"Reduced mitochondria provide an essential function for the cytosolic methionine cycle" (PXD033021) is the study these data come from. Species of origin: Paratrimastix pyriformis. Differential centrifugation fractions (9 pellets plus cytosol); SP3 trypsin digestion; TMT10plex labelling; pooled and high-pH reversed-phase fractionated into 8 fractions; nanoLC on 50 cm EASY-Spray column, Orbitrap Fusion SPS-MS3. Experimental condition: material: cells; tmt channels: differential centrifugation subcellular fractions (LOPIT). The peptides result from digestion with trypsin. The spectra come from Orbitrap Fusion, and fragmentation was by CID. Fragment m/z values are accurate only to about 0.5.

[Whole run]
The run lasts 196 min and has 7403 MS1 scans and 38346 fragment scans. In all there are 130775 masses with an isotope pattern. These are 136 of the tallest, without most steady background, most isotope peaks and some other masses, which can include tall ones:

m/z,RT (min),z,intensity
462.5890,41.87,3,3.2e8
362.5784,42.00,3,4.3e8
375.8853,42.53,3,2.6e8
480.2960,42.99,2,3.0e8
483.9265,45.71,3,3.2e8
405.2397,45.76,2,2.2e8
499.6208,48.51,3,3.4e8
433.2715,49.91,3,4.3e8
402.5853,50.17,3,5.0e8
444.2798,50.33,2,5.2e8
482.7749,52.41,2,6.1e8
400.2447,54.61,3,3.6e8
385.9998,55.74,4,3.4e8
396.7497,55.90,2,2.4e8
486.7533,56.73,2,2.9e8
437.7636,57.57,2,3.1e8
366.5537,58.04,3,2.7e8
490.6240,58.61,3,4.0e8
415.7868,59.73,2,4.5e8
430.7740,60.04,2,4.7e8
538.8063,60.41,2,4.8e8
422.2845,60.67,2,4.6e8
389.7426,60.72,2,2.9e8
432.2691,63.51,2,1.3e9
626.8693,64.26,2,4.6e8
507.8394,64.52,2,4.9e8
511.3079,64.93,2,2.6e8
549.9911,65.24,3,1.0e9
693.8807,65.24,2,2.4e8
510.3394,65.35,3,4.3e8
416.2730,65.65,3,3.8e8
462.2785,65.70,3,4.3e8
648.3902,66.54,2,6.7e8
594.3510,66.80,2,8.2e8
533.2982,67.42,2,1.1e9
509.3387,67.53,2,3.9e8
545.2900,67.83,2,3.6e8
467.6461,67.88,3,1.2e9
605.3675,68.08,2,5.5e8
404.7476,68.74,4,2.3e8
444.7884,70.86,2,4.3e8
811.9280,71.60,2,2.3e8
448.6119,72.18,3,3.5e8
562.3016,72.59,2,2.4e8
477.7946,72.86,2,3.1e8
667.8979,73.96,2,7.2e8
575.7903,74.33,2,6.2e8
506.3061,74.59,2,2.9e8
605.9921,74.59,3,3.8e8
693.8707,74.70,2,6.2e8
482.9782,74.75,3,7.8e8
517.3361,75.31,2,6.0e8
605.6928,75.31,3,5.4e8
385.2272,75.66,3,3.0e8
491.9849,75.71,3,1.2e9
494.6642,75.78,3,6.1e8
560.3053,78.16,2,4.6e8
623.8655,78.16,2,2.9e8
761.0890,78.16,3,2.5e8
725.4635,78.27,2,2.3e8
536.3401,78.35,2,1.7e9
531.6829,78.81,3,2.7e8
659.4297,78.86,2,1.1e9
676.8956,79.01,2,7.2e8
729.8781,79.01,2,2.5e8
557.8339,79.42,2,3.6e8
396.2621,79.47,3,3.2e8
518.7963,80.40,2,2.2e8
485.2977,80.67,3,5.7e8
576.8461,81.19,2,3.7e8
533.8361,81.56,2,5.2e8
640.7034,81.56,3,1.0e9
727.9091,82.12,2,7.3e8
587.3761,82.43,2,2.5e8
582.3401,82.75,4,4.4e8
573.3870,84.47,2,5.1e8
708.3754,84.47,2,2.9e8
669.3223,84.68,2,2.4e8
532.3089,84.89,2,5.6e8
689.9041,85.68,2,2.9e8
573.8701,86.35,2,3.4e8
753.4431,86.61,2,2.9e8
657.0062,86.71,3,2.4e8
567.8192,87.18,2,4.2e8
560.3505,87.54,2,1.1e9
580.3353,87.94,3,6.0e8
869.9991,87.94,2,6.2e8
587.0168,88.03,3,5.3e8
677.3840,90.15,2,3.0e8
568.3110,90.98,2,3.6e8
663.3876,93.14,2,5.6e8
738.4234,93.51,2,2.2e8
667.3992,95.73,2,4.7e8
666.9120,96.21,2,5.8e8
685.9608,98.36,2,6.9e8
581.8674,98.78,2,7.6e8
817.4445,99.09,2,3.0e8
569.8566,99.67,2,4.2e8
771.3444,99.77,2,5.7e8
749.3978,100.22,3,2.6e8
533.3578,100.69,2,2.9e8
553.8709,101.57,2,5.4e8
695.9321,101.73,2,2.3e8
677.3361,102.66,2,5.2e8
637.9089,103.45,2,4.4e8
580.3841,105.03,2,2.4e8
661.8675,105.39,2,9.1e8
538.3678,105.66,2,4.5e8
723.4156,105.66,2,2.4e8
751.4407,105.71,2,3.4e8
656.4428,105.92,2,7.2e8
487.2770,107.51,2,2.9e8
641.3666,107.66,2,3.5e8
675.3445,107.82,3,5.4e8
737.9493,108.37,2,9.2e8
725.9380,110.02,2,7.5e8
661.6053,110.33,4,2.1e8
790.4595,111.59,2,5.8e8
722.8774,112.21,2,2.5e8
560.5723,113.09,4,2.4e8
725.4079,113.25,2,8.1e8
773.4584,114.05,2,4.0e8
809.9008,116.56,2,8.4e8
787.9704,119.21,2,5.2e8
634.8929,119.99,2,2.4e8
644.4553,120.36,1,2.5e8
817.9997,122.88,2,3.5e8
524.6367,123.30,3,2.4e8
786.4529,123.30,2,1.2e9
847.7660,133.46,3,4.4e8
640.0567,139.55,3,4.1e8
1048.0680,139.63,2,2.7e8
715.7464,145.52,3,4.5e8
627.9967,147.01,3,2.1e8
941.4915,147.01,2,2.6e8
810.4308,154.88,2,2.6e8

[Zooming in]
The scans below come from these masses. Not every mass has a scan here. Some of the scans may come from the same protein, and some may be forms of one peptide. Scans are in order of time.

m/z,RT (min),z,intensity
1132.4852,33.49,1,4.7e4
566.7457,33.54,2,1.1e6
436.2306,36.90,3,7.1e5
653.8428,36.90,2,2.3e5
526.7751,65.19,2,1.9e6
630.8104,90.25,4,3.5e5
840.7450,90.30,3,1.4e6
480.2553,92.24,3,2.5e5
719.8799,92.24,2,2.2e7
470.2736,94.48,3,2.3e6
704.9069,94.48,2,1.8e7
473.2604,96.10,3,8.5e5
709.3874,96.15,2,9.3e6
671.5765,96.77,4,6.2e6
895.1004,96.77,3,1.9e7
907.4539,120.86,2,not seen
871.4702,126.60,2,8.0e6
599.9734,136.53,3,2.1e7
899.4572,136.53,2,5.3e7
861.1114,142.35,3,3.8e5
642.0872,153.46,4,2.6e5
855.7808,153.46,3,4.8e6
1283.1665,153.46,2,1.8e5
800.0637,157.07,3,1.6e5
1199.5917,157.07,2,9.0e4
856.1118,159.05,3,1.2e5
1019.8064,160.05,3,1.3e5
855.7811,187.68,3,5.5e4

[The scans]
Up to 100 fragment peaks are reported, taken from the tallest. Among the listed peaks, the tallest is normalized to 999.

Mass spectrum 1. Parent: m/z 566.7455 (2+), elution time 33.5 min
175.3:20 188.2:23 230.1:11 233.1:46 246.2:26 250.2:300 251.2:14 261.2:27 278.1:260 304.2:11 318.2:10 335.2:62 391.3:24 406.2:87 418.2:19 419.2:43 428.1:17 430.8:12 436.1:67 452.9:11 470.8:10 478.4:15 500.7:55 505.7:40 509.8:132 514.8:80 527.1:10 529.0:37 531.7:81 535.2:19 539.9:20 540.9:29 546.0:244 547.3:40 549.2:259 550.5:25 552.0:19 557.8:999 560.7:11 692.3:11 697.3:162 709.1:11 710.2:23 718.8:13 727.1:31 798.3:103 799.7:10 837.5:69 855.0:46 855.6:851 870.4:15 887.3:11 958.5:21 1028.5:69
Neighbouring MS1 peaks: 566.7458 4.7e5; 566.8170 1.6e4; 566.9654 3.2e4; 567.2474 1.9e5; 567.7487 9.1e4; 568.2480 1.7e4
Shortlist:
- NYGTQYC(cam)AR (very high)
Source protein: Hect e3 ubiquitin (PAPYR_5914, A0ABQ8UIW6)
Peak identities: 175.3 y1 | 246.2 y2 | 250.2 a2 | 261.2 b2-NH3 | 278.1 b2 | 335.2 b3 | 406.2 y3 | 419.2 b4-NH3 | 436.1 b4 | 500.7 y8-H2O^2 | 509.8 y8^2 | 547.3 b5-NH3 | 557.8 p-H2O^2 | 697.3 y5 | 710.2 b6-NH3 | 798.3 y6 | 855.6 y7 | 887.3 b7 | 958.5 b8

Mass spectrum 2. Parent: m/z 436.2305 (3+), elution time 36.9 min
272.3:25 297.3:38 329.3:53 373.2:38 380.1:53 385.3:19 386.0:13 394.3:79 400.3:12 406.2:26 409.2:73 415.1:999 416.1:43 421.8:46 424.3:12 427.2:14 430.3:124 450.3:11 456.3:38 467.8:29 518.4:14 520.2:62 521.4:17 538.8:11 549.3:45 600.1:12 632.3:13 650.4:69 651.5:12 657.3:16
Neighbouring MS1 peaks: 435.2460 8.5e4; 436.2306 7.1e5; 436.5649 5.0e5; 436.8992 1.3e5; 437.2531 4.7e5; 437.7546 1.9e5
Shortlist:
- (tmt)-YGVTHM(ox)TPR (very high)
Source protein: Hect e3 ubiquitin (PAPYR_5914, A0ABQ8UIW6)
Peak identities: 272.3 y2 | 329.3 y5^2 | 373.2 y3 | 394.3 b5^2 | 430.3 p-H2O^3 | 467.8 b6^2 | 520.2 y4 | 549.3 b3 | 650.4 b4 | 651.5 b4 M+1 | 657.3 y5

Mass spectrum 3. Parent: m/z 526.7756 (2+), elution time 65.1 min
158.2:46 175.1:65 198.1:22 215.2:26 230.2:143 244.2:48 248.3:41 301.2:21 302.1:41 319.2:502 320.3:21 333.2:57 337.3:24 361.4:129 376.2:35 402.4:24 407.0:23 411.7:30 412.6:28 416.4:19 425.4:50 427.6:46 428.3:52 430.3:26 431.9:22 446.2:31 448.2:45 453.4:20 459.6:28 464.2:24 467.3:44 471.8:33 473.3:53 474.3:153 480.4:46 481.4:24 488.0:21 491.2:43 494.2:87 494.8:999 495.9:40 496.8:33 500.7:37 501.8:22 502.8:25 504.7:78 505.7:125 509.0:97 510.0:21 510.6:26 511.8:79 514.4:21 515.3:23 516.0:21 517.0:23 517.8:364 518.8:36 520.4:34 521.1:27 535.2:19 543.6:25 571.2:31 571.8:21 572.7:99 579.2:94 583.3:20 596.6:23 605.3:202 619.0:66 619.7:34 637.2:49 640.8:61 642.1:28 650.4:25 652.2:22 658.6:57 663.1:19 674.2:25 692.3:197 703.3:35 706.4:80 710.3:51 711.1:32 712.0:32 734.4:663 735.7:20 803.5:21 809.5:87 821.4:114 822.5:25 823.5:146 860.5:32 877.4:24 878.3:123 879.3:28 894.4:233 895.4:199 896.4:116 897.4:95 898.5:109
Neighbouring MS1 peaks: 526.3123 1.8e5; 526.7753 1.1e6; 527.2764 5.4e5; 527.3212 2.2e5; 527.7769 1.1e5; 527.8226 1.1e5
Shortlist:
- (tmt)-MLMESGR (very high)
Source protein: Hect e3 ubiquitin (PAPYR_5914, A0ABQ8UIW6)
Peak identities: 175.1 y1 | 302.1 y3-NH3 | 319.2 y3 | 333.2 a1 | 361.4 b1 | 446.2 a2 | 448.2 y4 | 474.3 b2 | 517.8 p-H2O^2 | 579.2 y5 | 605.3 b3 | 692.3 y6 | 706.4 a4 | 734.4 b4 | 803.5 b5-H2O | 821.4 b5 | 822.5 b5 M+1 | 860.5 b6-H2O | 878.3 b6 | 879.3 b6 M+1

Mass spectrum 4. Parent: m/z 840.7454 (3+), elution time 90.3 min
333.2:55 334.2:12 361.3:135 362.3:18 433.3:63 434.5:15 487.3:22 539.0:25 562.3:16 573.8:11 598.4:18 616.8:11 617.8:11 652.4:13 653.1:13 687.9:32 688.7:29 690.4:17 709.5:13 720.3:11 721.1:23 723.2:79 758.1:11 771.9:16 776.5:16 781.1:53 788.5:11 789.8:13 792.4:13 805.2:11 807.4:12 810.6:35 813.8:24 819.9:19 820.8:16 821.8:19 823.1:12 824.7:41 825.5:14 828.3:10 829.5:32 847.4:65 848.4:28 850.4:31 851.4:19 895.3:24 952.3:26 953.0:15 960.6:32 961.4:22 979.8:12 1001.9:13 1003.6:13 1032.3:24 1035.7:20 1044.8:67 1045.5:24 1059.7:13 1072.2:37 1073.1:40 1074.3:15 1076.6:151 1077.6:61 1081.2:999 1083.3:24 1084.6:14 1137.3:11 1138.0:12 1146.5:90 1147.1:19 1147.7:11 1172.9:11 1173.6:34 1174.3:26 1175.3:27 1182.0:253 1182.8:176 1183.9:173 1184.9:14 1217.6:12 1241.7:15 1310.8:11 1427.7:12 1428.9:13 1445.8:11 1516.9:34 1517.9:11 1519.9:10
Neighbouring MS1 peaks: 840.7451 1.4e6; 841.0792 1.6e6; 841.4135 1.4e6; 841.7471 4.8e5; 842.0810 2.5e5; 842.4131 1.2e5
Shortlist:
- (tmt)-MPC(cam)NDLWAARPEC(cam)QEGK(tmt) (very high)
Source protein: Hect e3 ubiquitin (PAPYR_5914, A0ABQ8UIW6)
Peak identities: 333.2 a1 | 361.3 b1 | 362.3 b1 M+1 | 433.3 y2 | 434.5 y2 M+1 | 539.0 y7^2 | 687.9 y10^2 | 723.2 b10^2 | 781.1 y11^2 | 829.5 b5-H2O | 847.4 b5 | 848.4 b5 M+1 | 850.4 y5 | 851.4 y5 M+1 | 895.3 y13^2 | 952.3 y14^2 | 960.6 b6 | 1032.3 y15^2 | 1044.8 b15^2 | 1073.1 b16^2 | 1076.6 y7 | 1077.6 y7 M+1 | 1146.5 b7

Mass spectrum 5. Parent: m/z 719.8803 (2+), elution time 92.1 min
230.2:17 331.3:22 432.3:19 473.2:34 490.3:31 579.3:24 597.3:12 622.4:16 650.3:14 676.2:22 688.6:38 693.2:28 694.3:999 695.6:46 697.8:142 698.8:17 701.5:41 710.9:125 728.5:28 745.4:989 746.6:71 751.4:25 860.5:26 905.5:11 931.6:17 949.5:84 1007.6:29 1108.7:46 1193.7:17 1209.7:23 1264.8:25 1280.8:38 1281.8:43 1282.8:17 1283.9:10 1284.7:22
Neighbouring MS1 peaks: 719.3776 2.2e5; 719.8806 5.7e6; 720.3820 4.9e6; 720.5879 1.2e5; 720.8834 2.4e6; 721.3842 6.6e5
Shortlist:
- (tmt)-TTFDGPTPFAR (very high)
Source protein: Hect e3 ubiquitin (PAPYR_5914, A0ABQ8UIW6)
Peak identities: 331.3 b1 | 432.3 b2 | 473.2 y4-NH3 | 490.3 y4 | 579.3 b3 | 676.2 b4-H2O | 688.6 y6 | 694.3 b4 | 710.9 p-H2O^2 | 728.5 y7-NH3 | 745.4 y7 | 751.4 b5 | 860.5 y8 | 931.6 b7-H2O | 949.5 b7 | 1007.6 y9 | 1108.7 y10 | 1193.7 b9 | 1264.8 b10

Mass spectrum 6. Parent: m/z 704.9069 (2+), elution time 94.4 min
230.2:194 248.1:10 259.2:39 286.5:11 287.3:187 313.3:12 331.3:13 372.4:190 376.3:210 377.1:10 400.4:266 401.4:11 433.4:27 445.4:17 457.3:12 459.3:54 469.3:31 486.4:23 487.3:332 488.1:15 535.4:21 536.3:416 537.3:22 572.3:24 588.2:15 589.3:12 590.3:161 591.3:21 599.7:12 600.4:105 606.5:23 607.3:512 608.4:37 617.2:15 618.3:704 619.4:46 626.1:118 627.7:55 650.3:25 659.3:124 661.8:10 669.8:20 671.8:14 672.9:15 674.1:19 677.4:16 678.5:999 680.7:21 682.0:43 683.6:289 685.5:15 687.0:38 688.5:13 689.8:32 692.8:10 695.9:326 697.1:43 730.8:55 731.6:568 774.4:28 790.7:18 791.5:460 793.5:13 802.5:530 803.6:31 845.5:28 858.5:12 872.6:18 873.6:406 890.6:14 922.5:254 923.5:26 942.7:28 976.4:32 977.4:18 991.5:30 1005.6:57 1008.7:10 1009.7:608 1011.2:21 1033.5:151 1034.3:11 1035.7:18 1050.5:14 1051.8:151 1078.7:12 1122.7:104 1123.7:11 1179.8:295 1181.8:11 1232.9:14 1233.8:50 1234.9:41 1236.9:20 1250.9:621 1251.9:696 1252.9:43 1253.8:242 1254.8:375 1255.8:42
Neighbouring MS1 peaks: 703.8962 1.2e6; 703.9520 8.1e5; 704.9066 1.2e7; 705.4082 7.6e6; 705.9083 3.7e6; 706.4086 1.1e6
Shortlist:
- (tmt)-GLSMIAAC(cam)K(tmt) (very high)
Source protein: Hect e3 ubiquitin (PAPYR_5914, A0ABQ8UIW6)
Peak identities: 259.2 a1 | 287.3 b1 | 372.4 a2 | 376.3 y1 | 377.1 y1 M+1 | 400.4 b2 | 401.4 b2 M+1 | 459.3 a3 | 469.3 b3-H2O | 487.3 b3 | 536.3 y2 | 537.3 y2 M+1 | 590.3 y3-NH3 | 591.3 y3-NH3 M+1 | 600.4 b4-H2O | 607.3 y3 | 608.4 y3 M+1 | 618.3 b4 | 619.4 b4 M+1 | 678.5 y4 | 695.9 p-H2O^2 | 731.6 b5 | 791.5 y5 | 802.5 b6 | 803.6 b6 M+1 | 845.5 a7 | 873.6 b7 | 922.5 y6 | 923.5 y6 M+1 | 991.5 y7-H2O | 1005.6 a8 | 1009.7 y7 | 1033.5 b8 | 1034.3 b8 M+1 | 1122.7 y8 | 1123.7 y8 M+1

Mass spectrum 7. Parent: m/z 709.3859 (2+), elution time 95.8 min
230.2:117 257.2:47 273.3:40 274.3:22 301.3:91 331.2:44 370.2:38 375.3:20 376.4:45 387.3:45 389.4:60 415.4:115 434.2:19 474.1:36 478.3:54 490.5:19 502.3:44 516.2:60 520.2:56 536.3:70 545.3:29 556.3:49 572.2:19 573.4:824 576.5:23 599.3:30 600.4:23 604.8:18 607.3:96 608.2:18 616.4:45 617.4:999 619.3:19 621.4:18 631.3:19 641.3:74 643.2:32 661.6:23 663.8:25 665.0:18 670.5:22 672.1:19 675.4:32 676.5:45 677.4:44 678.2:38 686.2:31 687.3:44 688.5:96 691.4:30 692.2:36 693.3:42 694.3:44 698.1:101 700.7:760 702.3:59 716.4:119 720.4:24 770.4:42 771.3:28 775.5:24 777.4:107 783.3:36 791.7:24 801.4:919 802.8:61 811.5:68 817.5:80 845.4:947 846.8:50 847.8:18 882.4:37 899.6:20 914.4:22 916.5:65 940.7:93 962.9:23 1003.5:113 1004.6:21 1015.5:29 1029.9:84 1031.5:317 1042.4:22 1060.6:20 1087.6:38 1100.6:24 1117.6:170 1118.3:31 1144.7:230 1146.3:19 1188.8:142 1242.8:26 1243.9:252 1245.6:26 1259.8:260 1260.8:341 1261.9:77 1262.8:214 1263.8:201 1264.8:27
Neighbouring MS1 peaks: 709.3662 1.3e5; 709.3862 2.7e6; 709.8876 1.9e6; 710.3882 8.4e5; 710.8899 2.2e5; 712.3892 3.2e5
Shortlist:
- (tmt)-ANSDVEWIVR (very high)
Source protein: Hect e3 ubiquitin (PAPYR_5914, A0ABQ8UIW6)
Peak identities: 257.2 y2-NH3 | 273.3 a1 | 274.3 y2 | 301.3 b1 | 415.4 b2 | 573.4 y4 | 599.3 b4-H2O | 617.4 b4 | 688.5 a5 | 700.7 p-H2O^2 | 716.4 b5 | 801.4 y6 | 817.5 a6 | 845.4 b6 | 916.5 y7 | 1003.5 y8 | 1004.6 y8 M+1 | 1031.5 b7 | 1100.6 y9-NH3 | 1117.6 y9 | 1144.7 b8 | 1243.9 b9

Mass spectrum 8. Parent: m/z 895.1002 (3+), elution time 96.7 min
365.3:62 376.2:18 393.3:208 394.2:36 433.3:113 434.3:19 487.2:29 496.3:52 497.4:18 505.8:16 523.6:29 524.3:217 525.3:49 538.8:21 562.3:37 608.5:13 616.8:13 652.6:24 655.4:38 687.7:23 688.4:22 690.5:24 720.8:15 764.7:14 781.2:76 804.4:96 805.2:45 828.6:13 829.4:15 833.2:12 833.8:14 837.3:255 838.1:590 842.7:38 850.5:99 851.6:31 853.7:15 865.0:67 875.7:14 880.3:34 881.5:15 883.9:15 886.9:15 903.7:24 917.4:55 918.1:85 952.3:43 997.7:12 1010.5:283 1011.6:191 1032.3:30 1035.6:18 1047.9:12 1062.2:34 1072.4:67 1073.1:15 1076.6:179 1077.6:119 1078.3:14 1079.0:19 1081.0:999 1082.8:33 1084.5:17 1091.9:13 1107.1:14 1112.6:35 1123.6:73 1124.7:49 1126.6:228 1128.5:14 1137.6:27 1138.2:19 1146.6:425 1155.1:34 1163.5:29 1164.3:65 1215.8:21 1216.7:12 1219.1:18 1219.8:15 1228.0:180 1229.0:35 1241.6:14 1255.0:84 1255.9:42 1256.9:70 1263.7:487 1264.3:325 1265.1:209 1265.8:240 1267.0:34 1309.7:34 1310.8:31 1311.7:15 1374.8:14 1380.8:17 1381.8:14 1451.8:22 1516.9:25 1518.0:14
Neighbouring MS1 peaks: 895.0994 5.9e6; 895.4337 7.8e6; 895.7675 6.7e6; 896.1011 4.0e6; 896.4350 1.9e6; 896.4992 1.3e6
Compared with scan 4, the neutral mass is about 163.06 Da heavier. Shared peaks include that scan's y2, y5, y7 and y7^2. Moved by the same mass, divided by the ion's charge: that scan's b1 to 524.3 (b2 here), b5 to 1010.5 (b6 here), b6 to 1123.6 (b7 here), b7 to 1309.7 (b8 here), b10^2 to 804.4 (b11^2 here).
Shortlist:
- (tmt)-YMPC(cam)NDLWAARPEC(cam)QEGK(tmt) (very high)
Source protein: Hect e3 ubiquitin (PAPYR_5914, A0ABQ8UIW6)
Peak identities: 365.3 a1 | 393.3 b1 | 394.2 b1 M+1 | 433.3 y2 | 434.3 y2 M+1 | 496.3 a2 | 524.3 b2 | 525.3 b2 M+1 | 538.8 y7^2 | 562.3 y3 | 652.6 y9^2 | 690.5 y4 | 804.4 b11^2 | 837.3 y12^2 | 850.5 y5 | 851.6 y5 M+1 | 1010.5 b6 | 1011.6 b6 M+1 | 1076.6 y7 | 1077.6 y7 M+1 | 1123.6 b7 | 1124.7 b7 M+1 | 1309.7 b8 | 1310.8 b8 M+1 | 1451.8 b10

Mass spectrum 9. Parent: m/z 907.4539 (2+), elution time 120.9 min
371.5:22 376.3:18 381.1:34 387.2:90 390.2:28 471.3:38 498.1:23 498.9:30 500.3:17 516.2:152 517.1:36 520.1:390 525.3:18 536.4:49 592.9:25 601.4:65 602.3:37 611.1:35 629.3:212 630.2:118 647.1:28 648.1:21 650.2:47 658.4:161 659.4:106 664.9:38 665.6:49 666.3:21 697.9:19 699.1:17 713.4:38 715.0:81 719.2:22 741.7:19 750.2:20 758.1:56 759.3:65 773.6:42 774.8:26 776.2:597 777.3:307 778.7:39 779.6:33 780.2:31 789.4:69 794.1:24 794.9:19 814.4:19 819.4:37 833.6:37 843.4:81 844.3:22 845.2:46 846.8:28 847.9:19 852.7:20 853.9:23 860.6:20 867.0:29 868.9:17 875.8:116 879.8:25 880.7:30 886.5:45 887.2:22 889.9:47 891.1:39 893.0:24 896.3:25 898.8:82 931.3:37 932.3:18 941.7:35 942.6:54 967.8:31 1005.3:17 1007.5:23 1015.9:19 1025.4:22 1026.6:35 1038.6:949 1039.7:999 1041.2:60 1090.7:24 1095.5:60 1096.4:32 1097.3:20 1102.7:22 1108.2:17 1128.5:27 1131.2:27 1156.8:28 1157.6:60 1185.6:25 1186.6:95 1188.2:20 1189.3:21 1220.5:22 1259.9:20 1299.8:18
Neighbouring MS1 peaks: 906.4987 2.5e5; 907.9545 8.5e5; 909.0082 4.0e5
Shortlist:
- (ac)-SEGAELM(ox)PPWGPQK(tmt) (very high)
Source protein: Hect e3 ubiquitin (PAPYR_5914, A0ABQ8UIW6)
Peak identities: 376.3 y1 | 387.2 b4 | 516.2 b5 | 517.1 b5 M+1 | 520.1 y7^2 | 601.4 y3 | 629.3 b6 | 658.4 y4 | 776.2 b7 | 777.3 b7 M+1 | 843.4 y13^2 | 1038.6 y7 | 1128.5 a10 | 1185.6 y8

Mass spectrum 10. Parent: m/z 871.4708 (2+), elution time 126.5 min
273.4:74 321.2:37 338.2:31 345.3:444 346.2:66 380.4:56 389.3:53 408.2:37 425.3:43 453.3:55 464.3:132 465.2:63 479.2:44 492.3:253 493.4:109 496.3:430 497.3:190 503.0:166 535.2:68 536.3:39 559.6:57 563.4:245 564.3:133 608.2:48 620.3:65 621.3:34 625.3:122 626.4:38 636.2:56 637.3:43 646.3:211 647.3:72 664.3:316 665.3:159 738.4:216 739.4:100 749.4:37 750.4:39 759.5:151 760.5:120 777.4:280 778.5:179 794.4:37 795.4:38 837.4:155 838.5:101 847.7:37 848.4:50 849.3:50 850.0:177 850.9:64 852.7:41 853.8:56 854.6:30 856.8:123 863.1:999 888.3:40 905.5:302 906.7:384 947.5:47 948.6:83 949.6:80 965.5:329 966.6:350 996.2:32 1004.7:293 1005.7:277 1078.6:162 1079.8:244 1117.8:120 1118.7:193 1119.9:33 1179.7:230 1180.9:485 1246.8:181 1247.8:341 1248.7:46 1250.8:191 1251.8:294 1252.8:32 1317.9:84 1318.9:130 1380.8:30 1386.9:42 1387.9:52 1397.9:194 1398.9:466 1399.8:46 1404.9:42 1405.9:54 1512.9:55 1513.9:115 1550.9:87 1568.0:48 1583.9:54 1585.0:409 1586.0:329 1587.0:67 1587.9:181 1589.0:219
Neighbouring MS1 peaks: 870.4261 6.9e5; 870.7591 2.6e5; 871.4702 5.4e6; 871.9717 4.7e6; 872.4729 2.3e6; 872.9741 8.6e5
Shortlist:
- (tmt)-DFATIQVLEASYR (very high)
Source protein: Hect e3 ubiquitin (PAPYR_5914, A0ABQ8UIW6)
Peak identities: 321.2 y2-NH3 | 338.2 y2 | 345.3 b1 | 408.2 y3-NH3 | 425.3 y3 | 464.3 a2 | 479.2 y4-NH3 | 492.3 b2 | 493.4 b2 M+1 | 496.3 y4 | 497.3 y4 M+1 | 563.4 b3 | 608.2 y5-NH3 | 625.3 y5 | 626.4 y5 M+1 | 646.3 b4-H2O | 647.3 b4-H2O M+1 | 664.3 b4 | 665.3 b4 M+1 | 738.4 y6 | 739.4 y6 M+1 | 749.4 a5 | 759.5 b5-H2O | 777.4 b5 | 778.5 b5 M+1 | 837.4 y7 | 838.5 y7 M+1 | 905.5 b6 | 947.5 y8-H2O | 948.6 y8-NH3 | 965.5 y8 | 1004.7 b7 | 1078.6 y9 | 1117.8 b8 | 1179.7 y10 | 1246.8 b9 | 1250.8 y11 | 1317.9 b10 | 1380.8 y12-NH3 | 1386.9 b11-H2O | 1397.9 y12 | 1404.9 b11 | 1550.9 b12-NH3

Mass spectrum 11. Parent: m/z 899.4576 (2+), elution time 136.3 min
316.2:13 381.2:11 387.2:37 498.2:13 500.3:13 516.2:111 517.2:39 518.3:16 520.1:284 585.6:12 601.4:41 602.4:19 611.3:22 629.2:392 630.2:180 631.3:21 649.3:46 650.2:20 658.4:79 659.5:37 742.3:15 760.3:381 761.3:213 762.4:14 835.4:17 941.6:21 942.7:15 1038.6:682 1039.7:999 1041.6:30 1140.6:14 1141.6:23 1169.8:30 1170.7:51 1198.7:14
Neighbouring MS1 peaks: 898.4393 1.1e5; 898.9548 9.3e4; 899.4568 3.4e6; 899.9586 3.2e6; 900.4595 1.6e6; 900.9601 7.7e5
Against scan 9, the neutral mass is about 15.99 Da lighter. The peaks in common include scan 9's b4, b5, b6, y4, y7 and y7^2. Moved by the same mass: scan 9's b7 to 760.3, y8 to 1169.8.
Shortlist:
- (ac)-SEGAELMPPWGPQK(tmt) (very high)
Source protein: Hect e3 ubiquitin (PAPYR_5914, A0ABQ8UIW6)
Peak identities: 316.2 b3 | 387.2 b4 | 498.2 b5-H2O | 516.2 b5 | 517.2 b5 M+1 | 520.1 y7^2 | 611.3 b6-H2O | 629.2 b6 | 630.2 b6 M+1 | 658.4 y4 | 659.5 y4 M+1 | 742.3 b7-H2O | 760.3 b7 | 761.3 b7 M+1 | 941.6 y6 | 942.7 y6 M+1 | 1038.6 y7 | 1140.6 b10 | 1169.8 y8

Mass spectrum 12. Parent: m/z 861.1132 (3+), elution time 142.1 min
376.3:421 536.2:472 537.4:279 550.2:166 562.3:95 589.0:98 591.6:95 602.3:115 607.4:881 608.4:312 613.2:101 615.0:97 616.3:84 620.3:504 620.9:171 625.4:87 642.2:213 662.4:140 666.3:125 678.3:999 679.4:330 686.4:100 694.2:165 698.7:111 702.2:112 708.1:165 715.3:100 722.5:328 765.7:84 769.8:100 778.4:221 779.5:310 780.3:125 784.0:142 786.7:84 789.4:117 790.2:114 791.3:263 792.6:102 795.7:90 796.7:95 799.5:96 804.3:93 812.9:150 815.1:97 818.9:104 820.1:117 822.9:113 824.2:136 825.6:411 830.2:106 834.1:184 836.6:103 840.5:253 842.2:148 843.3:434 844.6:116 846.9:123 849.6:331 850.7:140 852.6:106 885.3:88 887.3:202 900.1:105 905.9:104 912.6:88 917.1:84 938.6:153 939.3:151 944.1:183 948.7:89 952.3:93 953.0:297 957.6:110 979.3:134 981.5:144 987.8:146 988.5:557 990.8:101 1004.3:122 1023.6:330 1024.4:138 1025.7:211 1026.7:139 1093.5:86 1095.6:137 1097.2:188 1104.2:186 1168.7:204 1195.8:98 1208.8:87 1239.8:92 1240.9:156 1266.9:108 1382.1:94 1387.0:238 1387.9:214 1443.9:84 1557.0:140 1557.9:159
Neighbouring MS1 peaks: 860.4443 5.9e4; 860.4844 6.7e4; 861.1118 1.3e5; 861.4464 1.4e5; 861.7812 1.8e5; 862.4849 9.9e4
Shortlist:
- (tmt)-DYVAFSQQAFGLSM(ox)IAAC(cam)K(tmt) (very high)
Source protein: Hect e3 ubiquitin (PAPYR_5914, A0ABQ8UIW6)
Peak identities: 376.3 y1 | 536.2 y2 | 607.4 y3 or b3 | 620.3 b9^2 | 678.3 y4 or b4 | 694.2 b10^2 | 722.5 b11^2 | 825.6 b5 | 912.6 b6 | 938.6 y6 | 988.5 y16^2 or b16^2 | 1023.6 b17^2 | 1025.7 y7 | 1026.7 y7 M+1 | 1168.7 b8 | 1195.8 y9

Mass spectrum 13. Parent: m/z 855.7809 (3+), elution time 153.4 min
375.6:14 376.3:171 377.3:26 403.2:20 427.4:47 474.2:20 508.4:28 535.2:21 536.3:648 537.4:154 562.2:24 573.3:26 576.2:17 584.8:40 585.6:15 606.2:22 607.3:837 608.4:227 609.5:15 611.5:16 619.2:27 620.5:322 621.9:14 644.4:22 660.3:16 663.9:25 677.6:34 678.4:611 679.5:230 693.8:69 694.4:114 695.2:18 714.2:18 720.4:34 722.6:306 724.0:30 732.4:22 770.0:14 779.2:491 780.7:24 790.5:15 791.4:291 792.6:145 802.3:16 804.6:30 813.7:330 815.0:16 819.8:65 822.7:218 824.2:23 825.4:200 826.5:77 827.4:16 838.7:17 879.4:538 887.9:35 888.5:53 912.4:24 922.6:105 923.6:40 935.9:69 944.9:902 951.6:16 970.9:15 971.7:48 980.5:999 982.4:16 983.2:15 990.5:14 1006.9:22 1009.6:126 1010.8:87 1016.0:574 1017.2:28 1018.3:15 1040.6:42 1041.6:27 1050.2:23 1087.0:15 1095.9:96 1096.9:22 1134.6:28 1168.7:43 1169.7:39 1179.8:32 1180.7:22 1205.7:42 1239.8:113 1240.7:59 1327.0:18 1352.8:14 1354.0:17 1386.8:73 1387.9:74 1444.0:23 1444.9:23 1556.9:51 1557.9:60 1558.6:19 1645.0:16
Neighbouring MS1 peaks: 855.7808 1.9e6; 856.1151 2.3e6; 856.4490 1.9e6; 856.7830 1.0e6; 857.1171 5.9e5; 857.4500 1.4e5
Relative to scan 12, the neutral mass is about 16.00 Da lighter. The peaks in common include that scan's b5, b6, b8, b9^2, b10^2, b11^2, y1 and y2. Moved by the same mass, divided by the ion's charge: scan 12's b17^2 to 1016.0, y6 to 922.6, y7 to 1009.6, y9 to 1179.8.
Shortlist:
- (tmt)-DYVAFSQQAFGLSMIAAC(cam)K(tmt) (very high)
Source protein: Hect e3 ubiquitin (PAPYR_5914, A0ABQ8UIW6)
Peak identities: 376.3 y1 | 377.3 y1 M+1 | 508.4 b2 | 536.3 y2 | 537.4 y2 M+1 | 607.3 y3 or b3 | 620.5 b9^2 | 663.9 y10^2 | 678.4 y4 or b4 | 693.8 b10^2 | 722.6 b11^2 | 779.2 b12^2 | 791.4 y5 | 792.6 y5 M+1 | 813.7 b13-H2O^2 | 822.7 b13^2 | 825.4 b5 | 826.5 b5 M+1 | 887.9 b14^2 | 912.4 b6 | 922.6 y6 | 923.6 y6 M+1 | 944.9 y15^2 or b15^2 | 1009.6 y7 | 1010.8 y7 M+1 | 1016.0 b17^2 | 1040.6 b7 | 1041.6 b7 M+1 | 1095.9 b18^2 | 1168.7 b8 | 1169.7 b8 M+1 | 1179.8 y9 | 1180.7 y9 M+1 | 1239.8 b9 | 1240.7 b9 M+1 | 1386.8 b10 | 1387.9 b10 M+1 | 1556.9 b12 | 1557.9 b12 M+1

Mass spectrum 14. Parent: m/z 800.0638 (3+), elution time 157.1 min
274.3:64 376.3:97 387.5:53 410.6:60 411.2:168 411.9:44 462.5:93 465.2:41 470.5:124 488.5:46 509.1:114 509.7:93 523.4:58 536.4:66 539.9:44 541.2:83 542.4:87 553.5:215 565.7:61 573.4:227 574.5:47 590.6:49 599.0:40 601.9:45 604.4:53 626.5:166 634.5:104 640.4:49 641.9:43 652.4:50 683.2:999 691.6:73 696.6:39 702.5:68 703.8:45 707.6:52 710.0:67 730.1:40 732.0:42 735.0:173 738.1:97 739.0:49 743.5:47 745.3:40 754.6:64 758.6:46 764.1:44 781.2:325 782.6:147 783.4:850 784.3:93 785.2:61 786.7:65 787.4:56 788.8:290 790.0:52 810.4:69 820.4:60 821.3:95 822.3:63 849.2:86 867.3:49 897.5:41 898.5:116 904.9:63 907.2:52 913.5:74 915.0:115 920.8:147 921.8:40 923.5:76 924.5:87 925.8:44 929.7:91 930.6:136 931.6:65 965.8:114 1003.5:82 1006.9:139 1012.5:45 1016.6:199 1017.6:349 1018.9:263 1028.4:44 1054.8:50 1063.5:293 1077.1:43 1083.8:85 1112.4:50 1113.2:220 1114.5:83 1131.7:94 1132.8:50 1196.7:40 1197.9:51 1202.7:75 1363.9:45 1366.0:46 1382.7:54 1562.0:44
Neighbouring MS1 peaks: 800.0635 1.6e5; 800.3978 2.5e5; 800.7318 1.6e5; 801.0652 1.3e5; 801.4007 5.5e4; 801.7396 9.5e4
Shortlist:
- (tmt)-GYDMNLC(cam)LANSDLEWLVR (very high)
Source protein: a variant or close relative of Hect e3 ubiquitin (PAPYR_5914, A0ABQ8UIW6)
Peak identities: 274.3 y2 | 387.5 y3 | 462.5 b6^2 | 542.4 b7^2 | 573.4 y4 | 574.5 y4 M+1 | 601.9 y10^2 | 634.5 b9^2 | 691.6 b10^2 | 702.5 y5 | 735.0 b11^2 | 783.4 b12-H2O^2 | 810.4 b5 | 849.2 b13^2 | 923.5 b6 | 930.6 y7 | 931.6 y7 M+1 | 1006.9 b15^2 | 1017.6 y8 | 1083.8 b7 | 1114.5 y9-NH3 | 1131.7 y9 | 1132.8 y9 M+1 | 1196.7 b8 | 1202.7 y10

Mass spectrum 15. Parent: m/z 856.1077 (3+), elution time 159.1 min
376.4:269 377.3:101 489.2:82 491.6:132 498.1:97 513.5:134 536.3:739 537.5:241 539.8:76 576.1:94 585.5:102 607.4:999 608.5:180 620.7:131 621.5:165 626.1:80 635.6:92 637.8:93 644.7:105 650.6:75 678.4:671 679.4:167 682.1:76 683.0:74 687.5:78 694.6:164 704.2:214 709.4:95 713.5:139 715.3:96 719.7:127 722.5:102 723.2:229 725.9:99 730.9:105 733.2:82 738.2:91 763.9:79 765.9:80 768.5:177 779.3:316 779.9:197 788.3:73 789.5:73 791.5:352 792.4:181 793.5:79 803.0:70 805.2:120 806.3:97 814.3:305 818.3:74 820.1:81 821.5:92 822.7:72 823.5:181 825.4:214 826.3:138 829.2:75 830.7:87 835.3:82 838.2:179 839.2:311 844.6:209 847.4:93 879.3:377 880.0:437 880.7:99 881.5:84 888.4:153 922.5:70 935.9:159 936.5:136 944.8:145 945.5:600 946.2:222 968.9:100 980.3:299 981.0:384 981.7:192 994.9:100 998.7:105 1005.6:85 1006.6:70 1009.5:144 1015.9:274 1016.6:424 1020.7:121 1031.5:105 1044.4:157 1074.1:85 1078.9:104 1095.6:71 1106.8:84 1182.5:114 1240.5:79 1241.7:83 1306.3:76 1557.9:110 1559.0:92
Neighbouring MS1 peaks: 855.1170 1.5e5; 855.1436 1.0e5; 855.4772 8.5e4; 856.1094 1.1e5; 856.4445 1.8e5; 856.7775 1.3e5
Shortlist:
- (tmt)-DYVAFSQQ(deam)AFGLSMIAAC(cam)K(tmt) (low)
- (tmt)-DYVAFSQ(deam)QAFGLSMIAAC(cam)K(tmt) (very low)
The doubt is over which residue is modified.
Source protein: Hect e3 ubiquitin (PAPYR_5914, A0ABQ8UIW6), if the peptide is right
Peak identities, taking the likeliest candidate: 376.4 y1 | 536.3 y2 | 537.5 y2 M+1 | 607.4 y3 or b3 | 678.4 y4 or b4 | 694.6 b10^2 | 763.9 y12^2 | 779.3 b12^2 | 791.5 y5 | 792.4 y5 M+1 | 825.4 b5 | 826.3 b5 M+1 | 879.3 b14-H2O^2 | 888.4 b14^2 | 922.5 y6 | 1009.5 y7 | 1240.5 b9 | 1557.9 b12 | 1559.0 b12 M+1

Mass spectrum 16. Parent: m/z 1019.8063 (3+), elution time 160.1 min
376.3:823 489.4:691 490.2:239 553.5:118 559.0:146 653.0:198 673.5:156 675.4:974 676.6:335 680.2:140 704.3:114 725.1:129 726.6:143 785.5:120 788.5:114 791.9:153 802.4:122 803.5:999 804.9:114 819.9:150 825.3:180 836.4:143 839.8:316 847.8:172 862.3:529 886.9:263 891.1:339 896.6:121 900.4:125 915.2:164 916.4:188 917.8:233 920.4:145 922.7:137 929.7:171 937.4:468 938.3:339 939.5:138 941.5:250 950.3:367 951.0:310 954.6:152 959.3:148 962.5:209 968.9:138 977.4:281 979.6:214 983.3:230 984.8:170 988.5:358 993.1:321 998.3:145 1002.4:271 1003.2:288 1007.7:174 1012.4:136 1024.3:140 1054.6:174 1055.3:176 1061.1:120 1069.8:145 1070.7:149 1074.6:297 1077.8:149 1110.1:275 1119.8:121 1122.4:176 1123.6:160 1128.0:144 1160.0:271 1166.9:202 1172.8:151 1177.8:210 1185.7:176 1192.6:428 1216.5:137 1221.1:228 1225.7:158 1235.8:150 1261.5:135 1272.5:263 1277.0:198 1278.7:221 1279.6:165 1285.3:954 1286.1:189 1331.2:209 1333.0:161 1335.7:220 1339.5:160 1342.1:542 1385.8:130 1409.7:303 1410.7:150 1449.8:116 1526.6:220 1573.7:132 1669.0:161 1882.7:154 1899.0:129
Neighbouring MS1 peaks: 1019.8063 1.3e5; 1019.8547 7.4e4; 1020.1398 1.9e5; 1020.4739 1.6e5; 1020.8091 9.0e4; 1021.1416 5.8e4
Shortlist:
- DIGIC(cam)DEFGDGVMDGSTEGGEIQWLK(tmt) (very high)
Source protein: Hect e3 ubiquitin (PAPYR_5914, A0ABQ8UIW6)
Peak identities: 376.3 y1 | 489.4 y2 | 490.2 y2 M+1 | 675.4 y3 | 676.6 y3 M+1 | 785.5 b7-H2O or y4-H2O | 803.5 y4 | 825.3 y13^2 | 950.3 b8 or b18^2 | 968.9 y16^2 | 1054.6 y18^2 | 1122.4 b10 | 1128.0 b22^2 or y19^2 | 1278.7 b12 | 1279.6 b12 M+1 | 1285.3 b24^2 | 1409.7 b13 | 1410.7 b13 M+1 | 1899.0 b18

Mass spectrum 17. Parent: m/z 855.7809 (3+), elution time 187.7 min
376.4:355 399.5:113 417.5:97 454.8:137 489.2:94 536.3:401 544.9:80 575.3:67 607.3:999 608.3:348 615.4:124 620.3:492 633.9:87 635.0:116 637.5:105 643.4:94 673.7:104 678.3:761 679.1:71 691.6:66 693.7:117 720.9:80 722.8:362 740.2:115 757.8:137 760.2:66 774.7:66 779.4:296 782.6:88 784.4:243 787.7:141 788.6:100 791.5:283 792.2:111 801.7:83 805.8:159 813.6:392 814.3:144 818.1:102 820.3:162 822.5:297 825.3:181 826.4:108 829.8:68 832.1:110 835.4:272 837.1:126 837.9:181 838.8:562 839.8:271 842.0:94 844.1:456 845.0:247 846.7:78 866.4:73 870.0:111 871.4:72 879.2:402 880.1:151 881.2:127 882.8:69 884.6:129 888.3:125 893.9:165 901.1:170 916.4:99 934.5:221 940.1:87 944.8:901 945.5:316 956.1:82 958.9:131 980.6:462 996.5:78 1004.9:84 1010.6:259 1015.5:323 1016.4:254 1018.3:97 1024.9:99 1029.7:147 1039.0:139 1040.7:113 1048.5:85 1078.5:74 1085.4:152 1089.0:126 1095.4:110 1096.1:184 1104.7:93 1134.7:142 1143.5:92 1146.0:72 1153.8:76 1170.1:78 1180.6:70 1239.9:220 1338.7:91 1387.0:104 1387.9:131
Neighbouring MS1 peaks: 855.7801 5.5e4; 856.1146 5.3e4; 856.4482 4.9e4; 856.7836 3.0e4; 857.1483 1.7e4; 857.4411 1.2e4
Same precursor as scan 13, but 34 min later. Recurring here: that scan's b5, b7, b9^2, b11^2, b13^2, y1, y2 and y5.
Shortlist:
- (tmt)-DYVAFSQQAFGLSMIAAC(cam)K(tmt) (very high)
Source protein: Hect e3 ubiquitin (PAPYR_5914, A0ABQ8UIW6)
Peak identities: 376.4 y1 | 536.3 y2 | 607.3 y3 or b3 | 620.3 b9^2 | 678.3 y4 or b4 | 722.8 b11^2 | 791.5 y5 | 813.6 b13-H2O^2 | 822.5 b13^2 | 825.3 b5 | 826.4 b5 M+1 | 871.4 y14^2 | 879.2 b14-H2O^2 | 944.8 y15^2 or b15^2 | 1015.5 b17^2 | 1029.7 y17^2 | 1040.7 b7

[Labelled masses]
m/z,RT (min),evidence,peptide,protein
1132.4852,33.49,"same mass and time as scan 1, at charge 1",NYGTQYC(cam)AR,Hect e3 ubiquitin (A0ABQ8UIW6)
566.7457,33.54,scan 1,NYGTQYC(cam)AR,Hect e3 ubiquitin (A0ABQ8UIW6)
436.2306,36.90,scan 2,(tmt)-YGVTHM(ox)TPR,Hect e3 ubiquitin (A0ABQ8UIW6)
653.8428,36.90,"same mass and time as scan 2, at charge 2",(tmt)-YGVTHM(ox)TPR,Hect e3 ubiquitin (A0ABQ8UIW6)
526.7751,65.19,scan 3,(tmt)-MLMESGR,Hect e3 ubiquitin (A0ABQ8UIW6)
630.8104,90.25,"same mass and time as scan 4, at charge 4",(tmt)-MPC(cam)NDLWAARPEC(cam)QEGK(tmt),Hect e3 ubiquitin (A0ABQ8UIW6)
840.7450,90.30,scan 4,(tmt)-MPC(cam)NDLWAARPEC(cam)QEGK(tmt),Hect e3 ubiquitin (A0ABQ8UIW6)
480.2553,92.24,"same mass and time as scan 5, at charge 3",(tmt)-TTFDGPTPFAR,Hect e3 ubiquitin (A0ABQ8UIW6)
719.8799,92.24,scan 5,(tmt)-TTFDGPTPFAR,Hect e3 ubiquitin (A0ABQ8UIW6)
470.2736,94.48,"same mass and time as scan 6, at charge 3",(tmt)-GLSMIAAC(cam)K(tmt),Hect e3 ubiquitin (A0ABQ8UIW6)
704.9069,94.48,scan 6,(tmt)-GLSMIAAC(cam)K(tmt),Hect e3 ubiquitin (A0ABQ8UIW6)
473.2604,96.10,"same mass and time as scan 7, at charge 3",(tmt)-ANSDVEWIVR,Hect e3 ubiquitin (A0ABQ8UIW6)
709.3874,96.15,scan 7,(tmt)-ANSDVEWIVR,Hect e3 ubiquitin (A0ABQ8UIW6)
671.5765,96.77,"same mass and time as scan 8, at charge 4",(tmt)-YMPC(cam)NDLWAARPEC(cam)QEGK(tmt),Hect e3 ubiquitin (A0ABQ8UIW6)
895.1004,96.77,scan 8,(tmt)-YMPC(cam)NDLWAARPEC(cam)QEGK(tmt),Hect e3 ubiquitin (A0ABQ8UIW6)
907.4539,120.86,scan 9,(ac)-SEGAELM(ox)PPWGPQK(tmt),Hect e3 ubiquitin (A0ABQ8UIW6)
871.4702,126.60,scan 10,(tmt)-DFATIQVLEASYR,Hect e3 ubiquitin (A0ABQ8UIW6)
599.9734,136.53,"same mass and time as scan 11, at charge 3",(ac)-SEGAELMPPWGPQK(tmt),Hect e3 ubiquitin (A0ABQ8UIW6)
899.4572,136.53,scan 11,(ac)-SEGAELMPPWGPQK(tmt),Hect e3 ubiquitin (A0ABQ8UIW6)
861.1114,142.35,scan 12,(tmt)-DYVAFSQQAFGLSM(ox)IAAC(cam)K(tmt),Hect e3 ubiquitin (A0ABQ8UIW6)
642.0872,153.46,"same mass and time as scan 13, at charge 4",(tmt)-DYVAFSQQAFGLSMIAAC(cam)K(tmt),Hect e3 ubiquitin (A0ABQ8UIW6)
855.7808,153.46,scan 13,(tmt)-DYVAFSQQAFGLSMIAAC(cam)K(tmt),Hect e3 ubiquitin (A0ABQ8UIW6)
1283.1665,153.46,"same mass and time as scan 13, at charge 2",(tmt)-DYVAFSQQAFGLSMIAAC(cam)K(tmt),Hect e3 ubiquitin (A0ABQ8UIW6)
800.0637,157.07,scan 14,(tmt)-GYDMNLC(cam)LANSDLEWLVR,a variant or close relative of Hect e3 ubiquitin (A0ABQ8UIW6)
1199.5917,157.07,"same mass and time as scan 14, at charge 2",(tmt)-GYDMNLC(cam)LANSDLEWLVR,a variant or close relative of Hect e3 ubiquitin (A0ABQ8UIW6)
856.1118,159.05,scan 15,(tmt)-DYVAFSQQ(deam)AFGLSMIAAC(cam)K(tmt) (only a guess),"Hect e3 ubiquitin (A0ABQ8UIW6), if the peptide is right"
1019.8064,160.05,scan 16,DIGIC(cam)DEFGDGVMDGSTEGGEIQWLK(tmt),Hect e3 ubiquitin (A0ABQ8UIW6)
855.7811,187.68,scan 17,(tmt)-DYVAFSQQAFGLSMIAAC(cam)K(tmt),Hect e3 ubiquitin (A0ABQ8UIW6)

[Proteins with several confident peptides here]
- Scans 1, 2, 3, 4, 5, 6, 7, 8, 9, 10, 11, 12, 13, 14, 16 and 17: 13 peptides of Hect e3 ubiquitin (PAPYR_5914, A0ABQ8UIW6) or of its close relatives. Scan 15 may belong here too.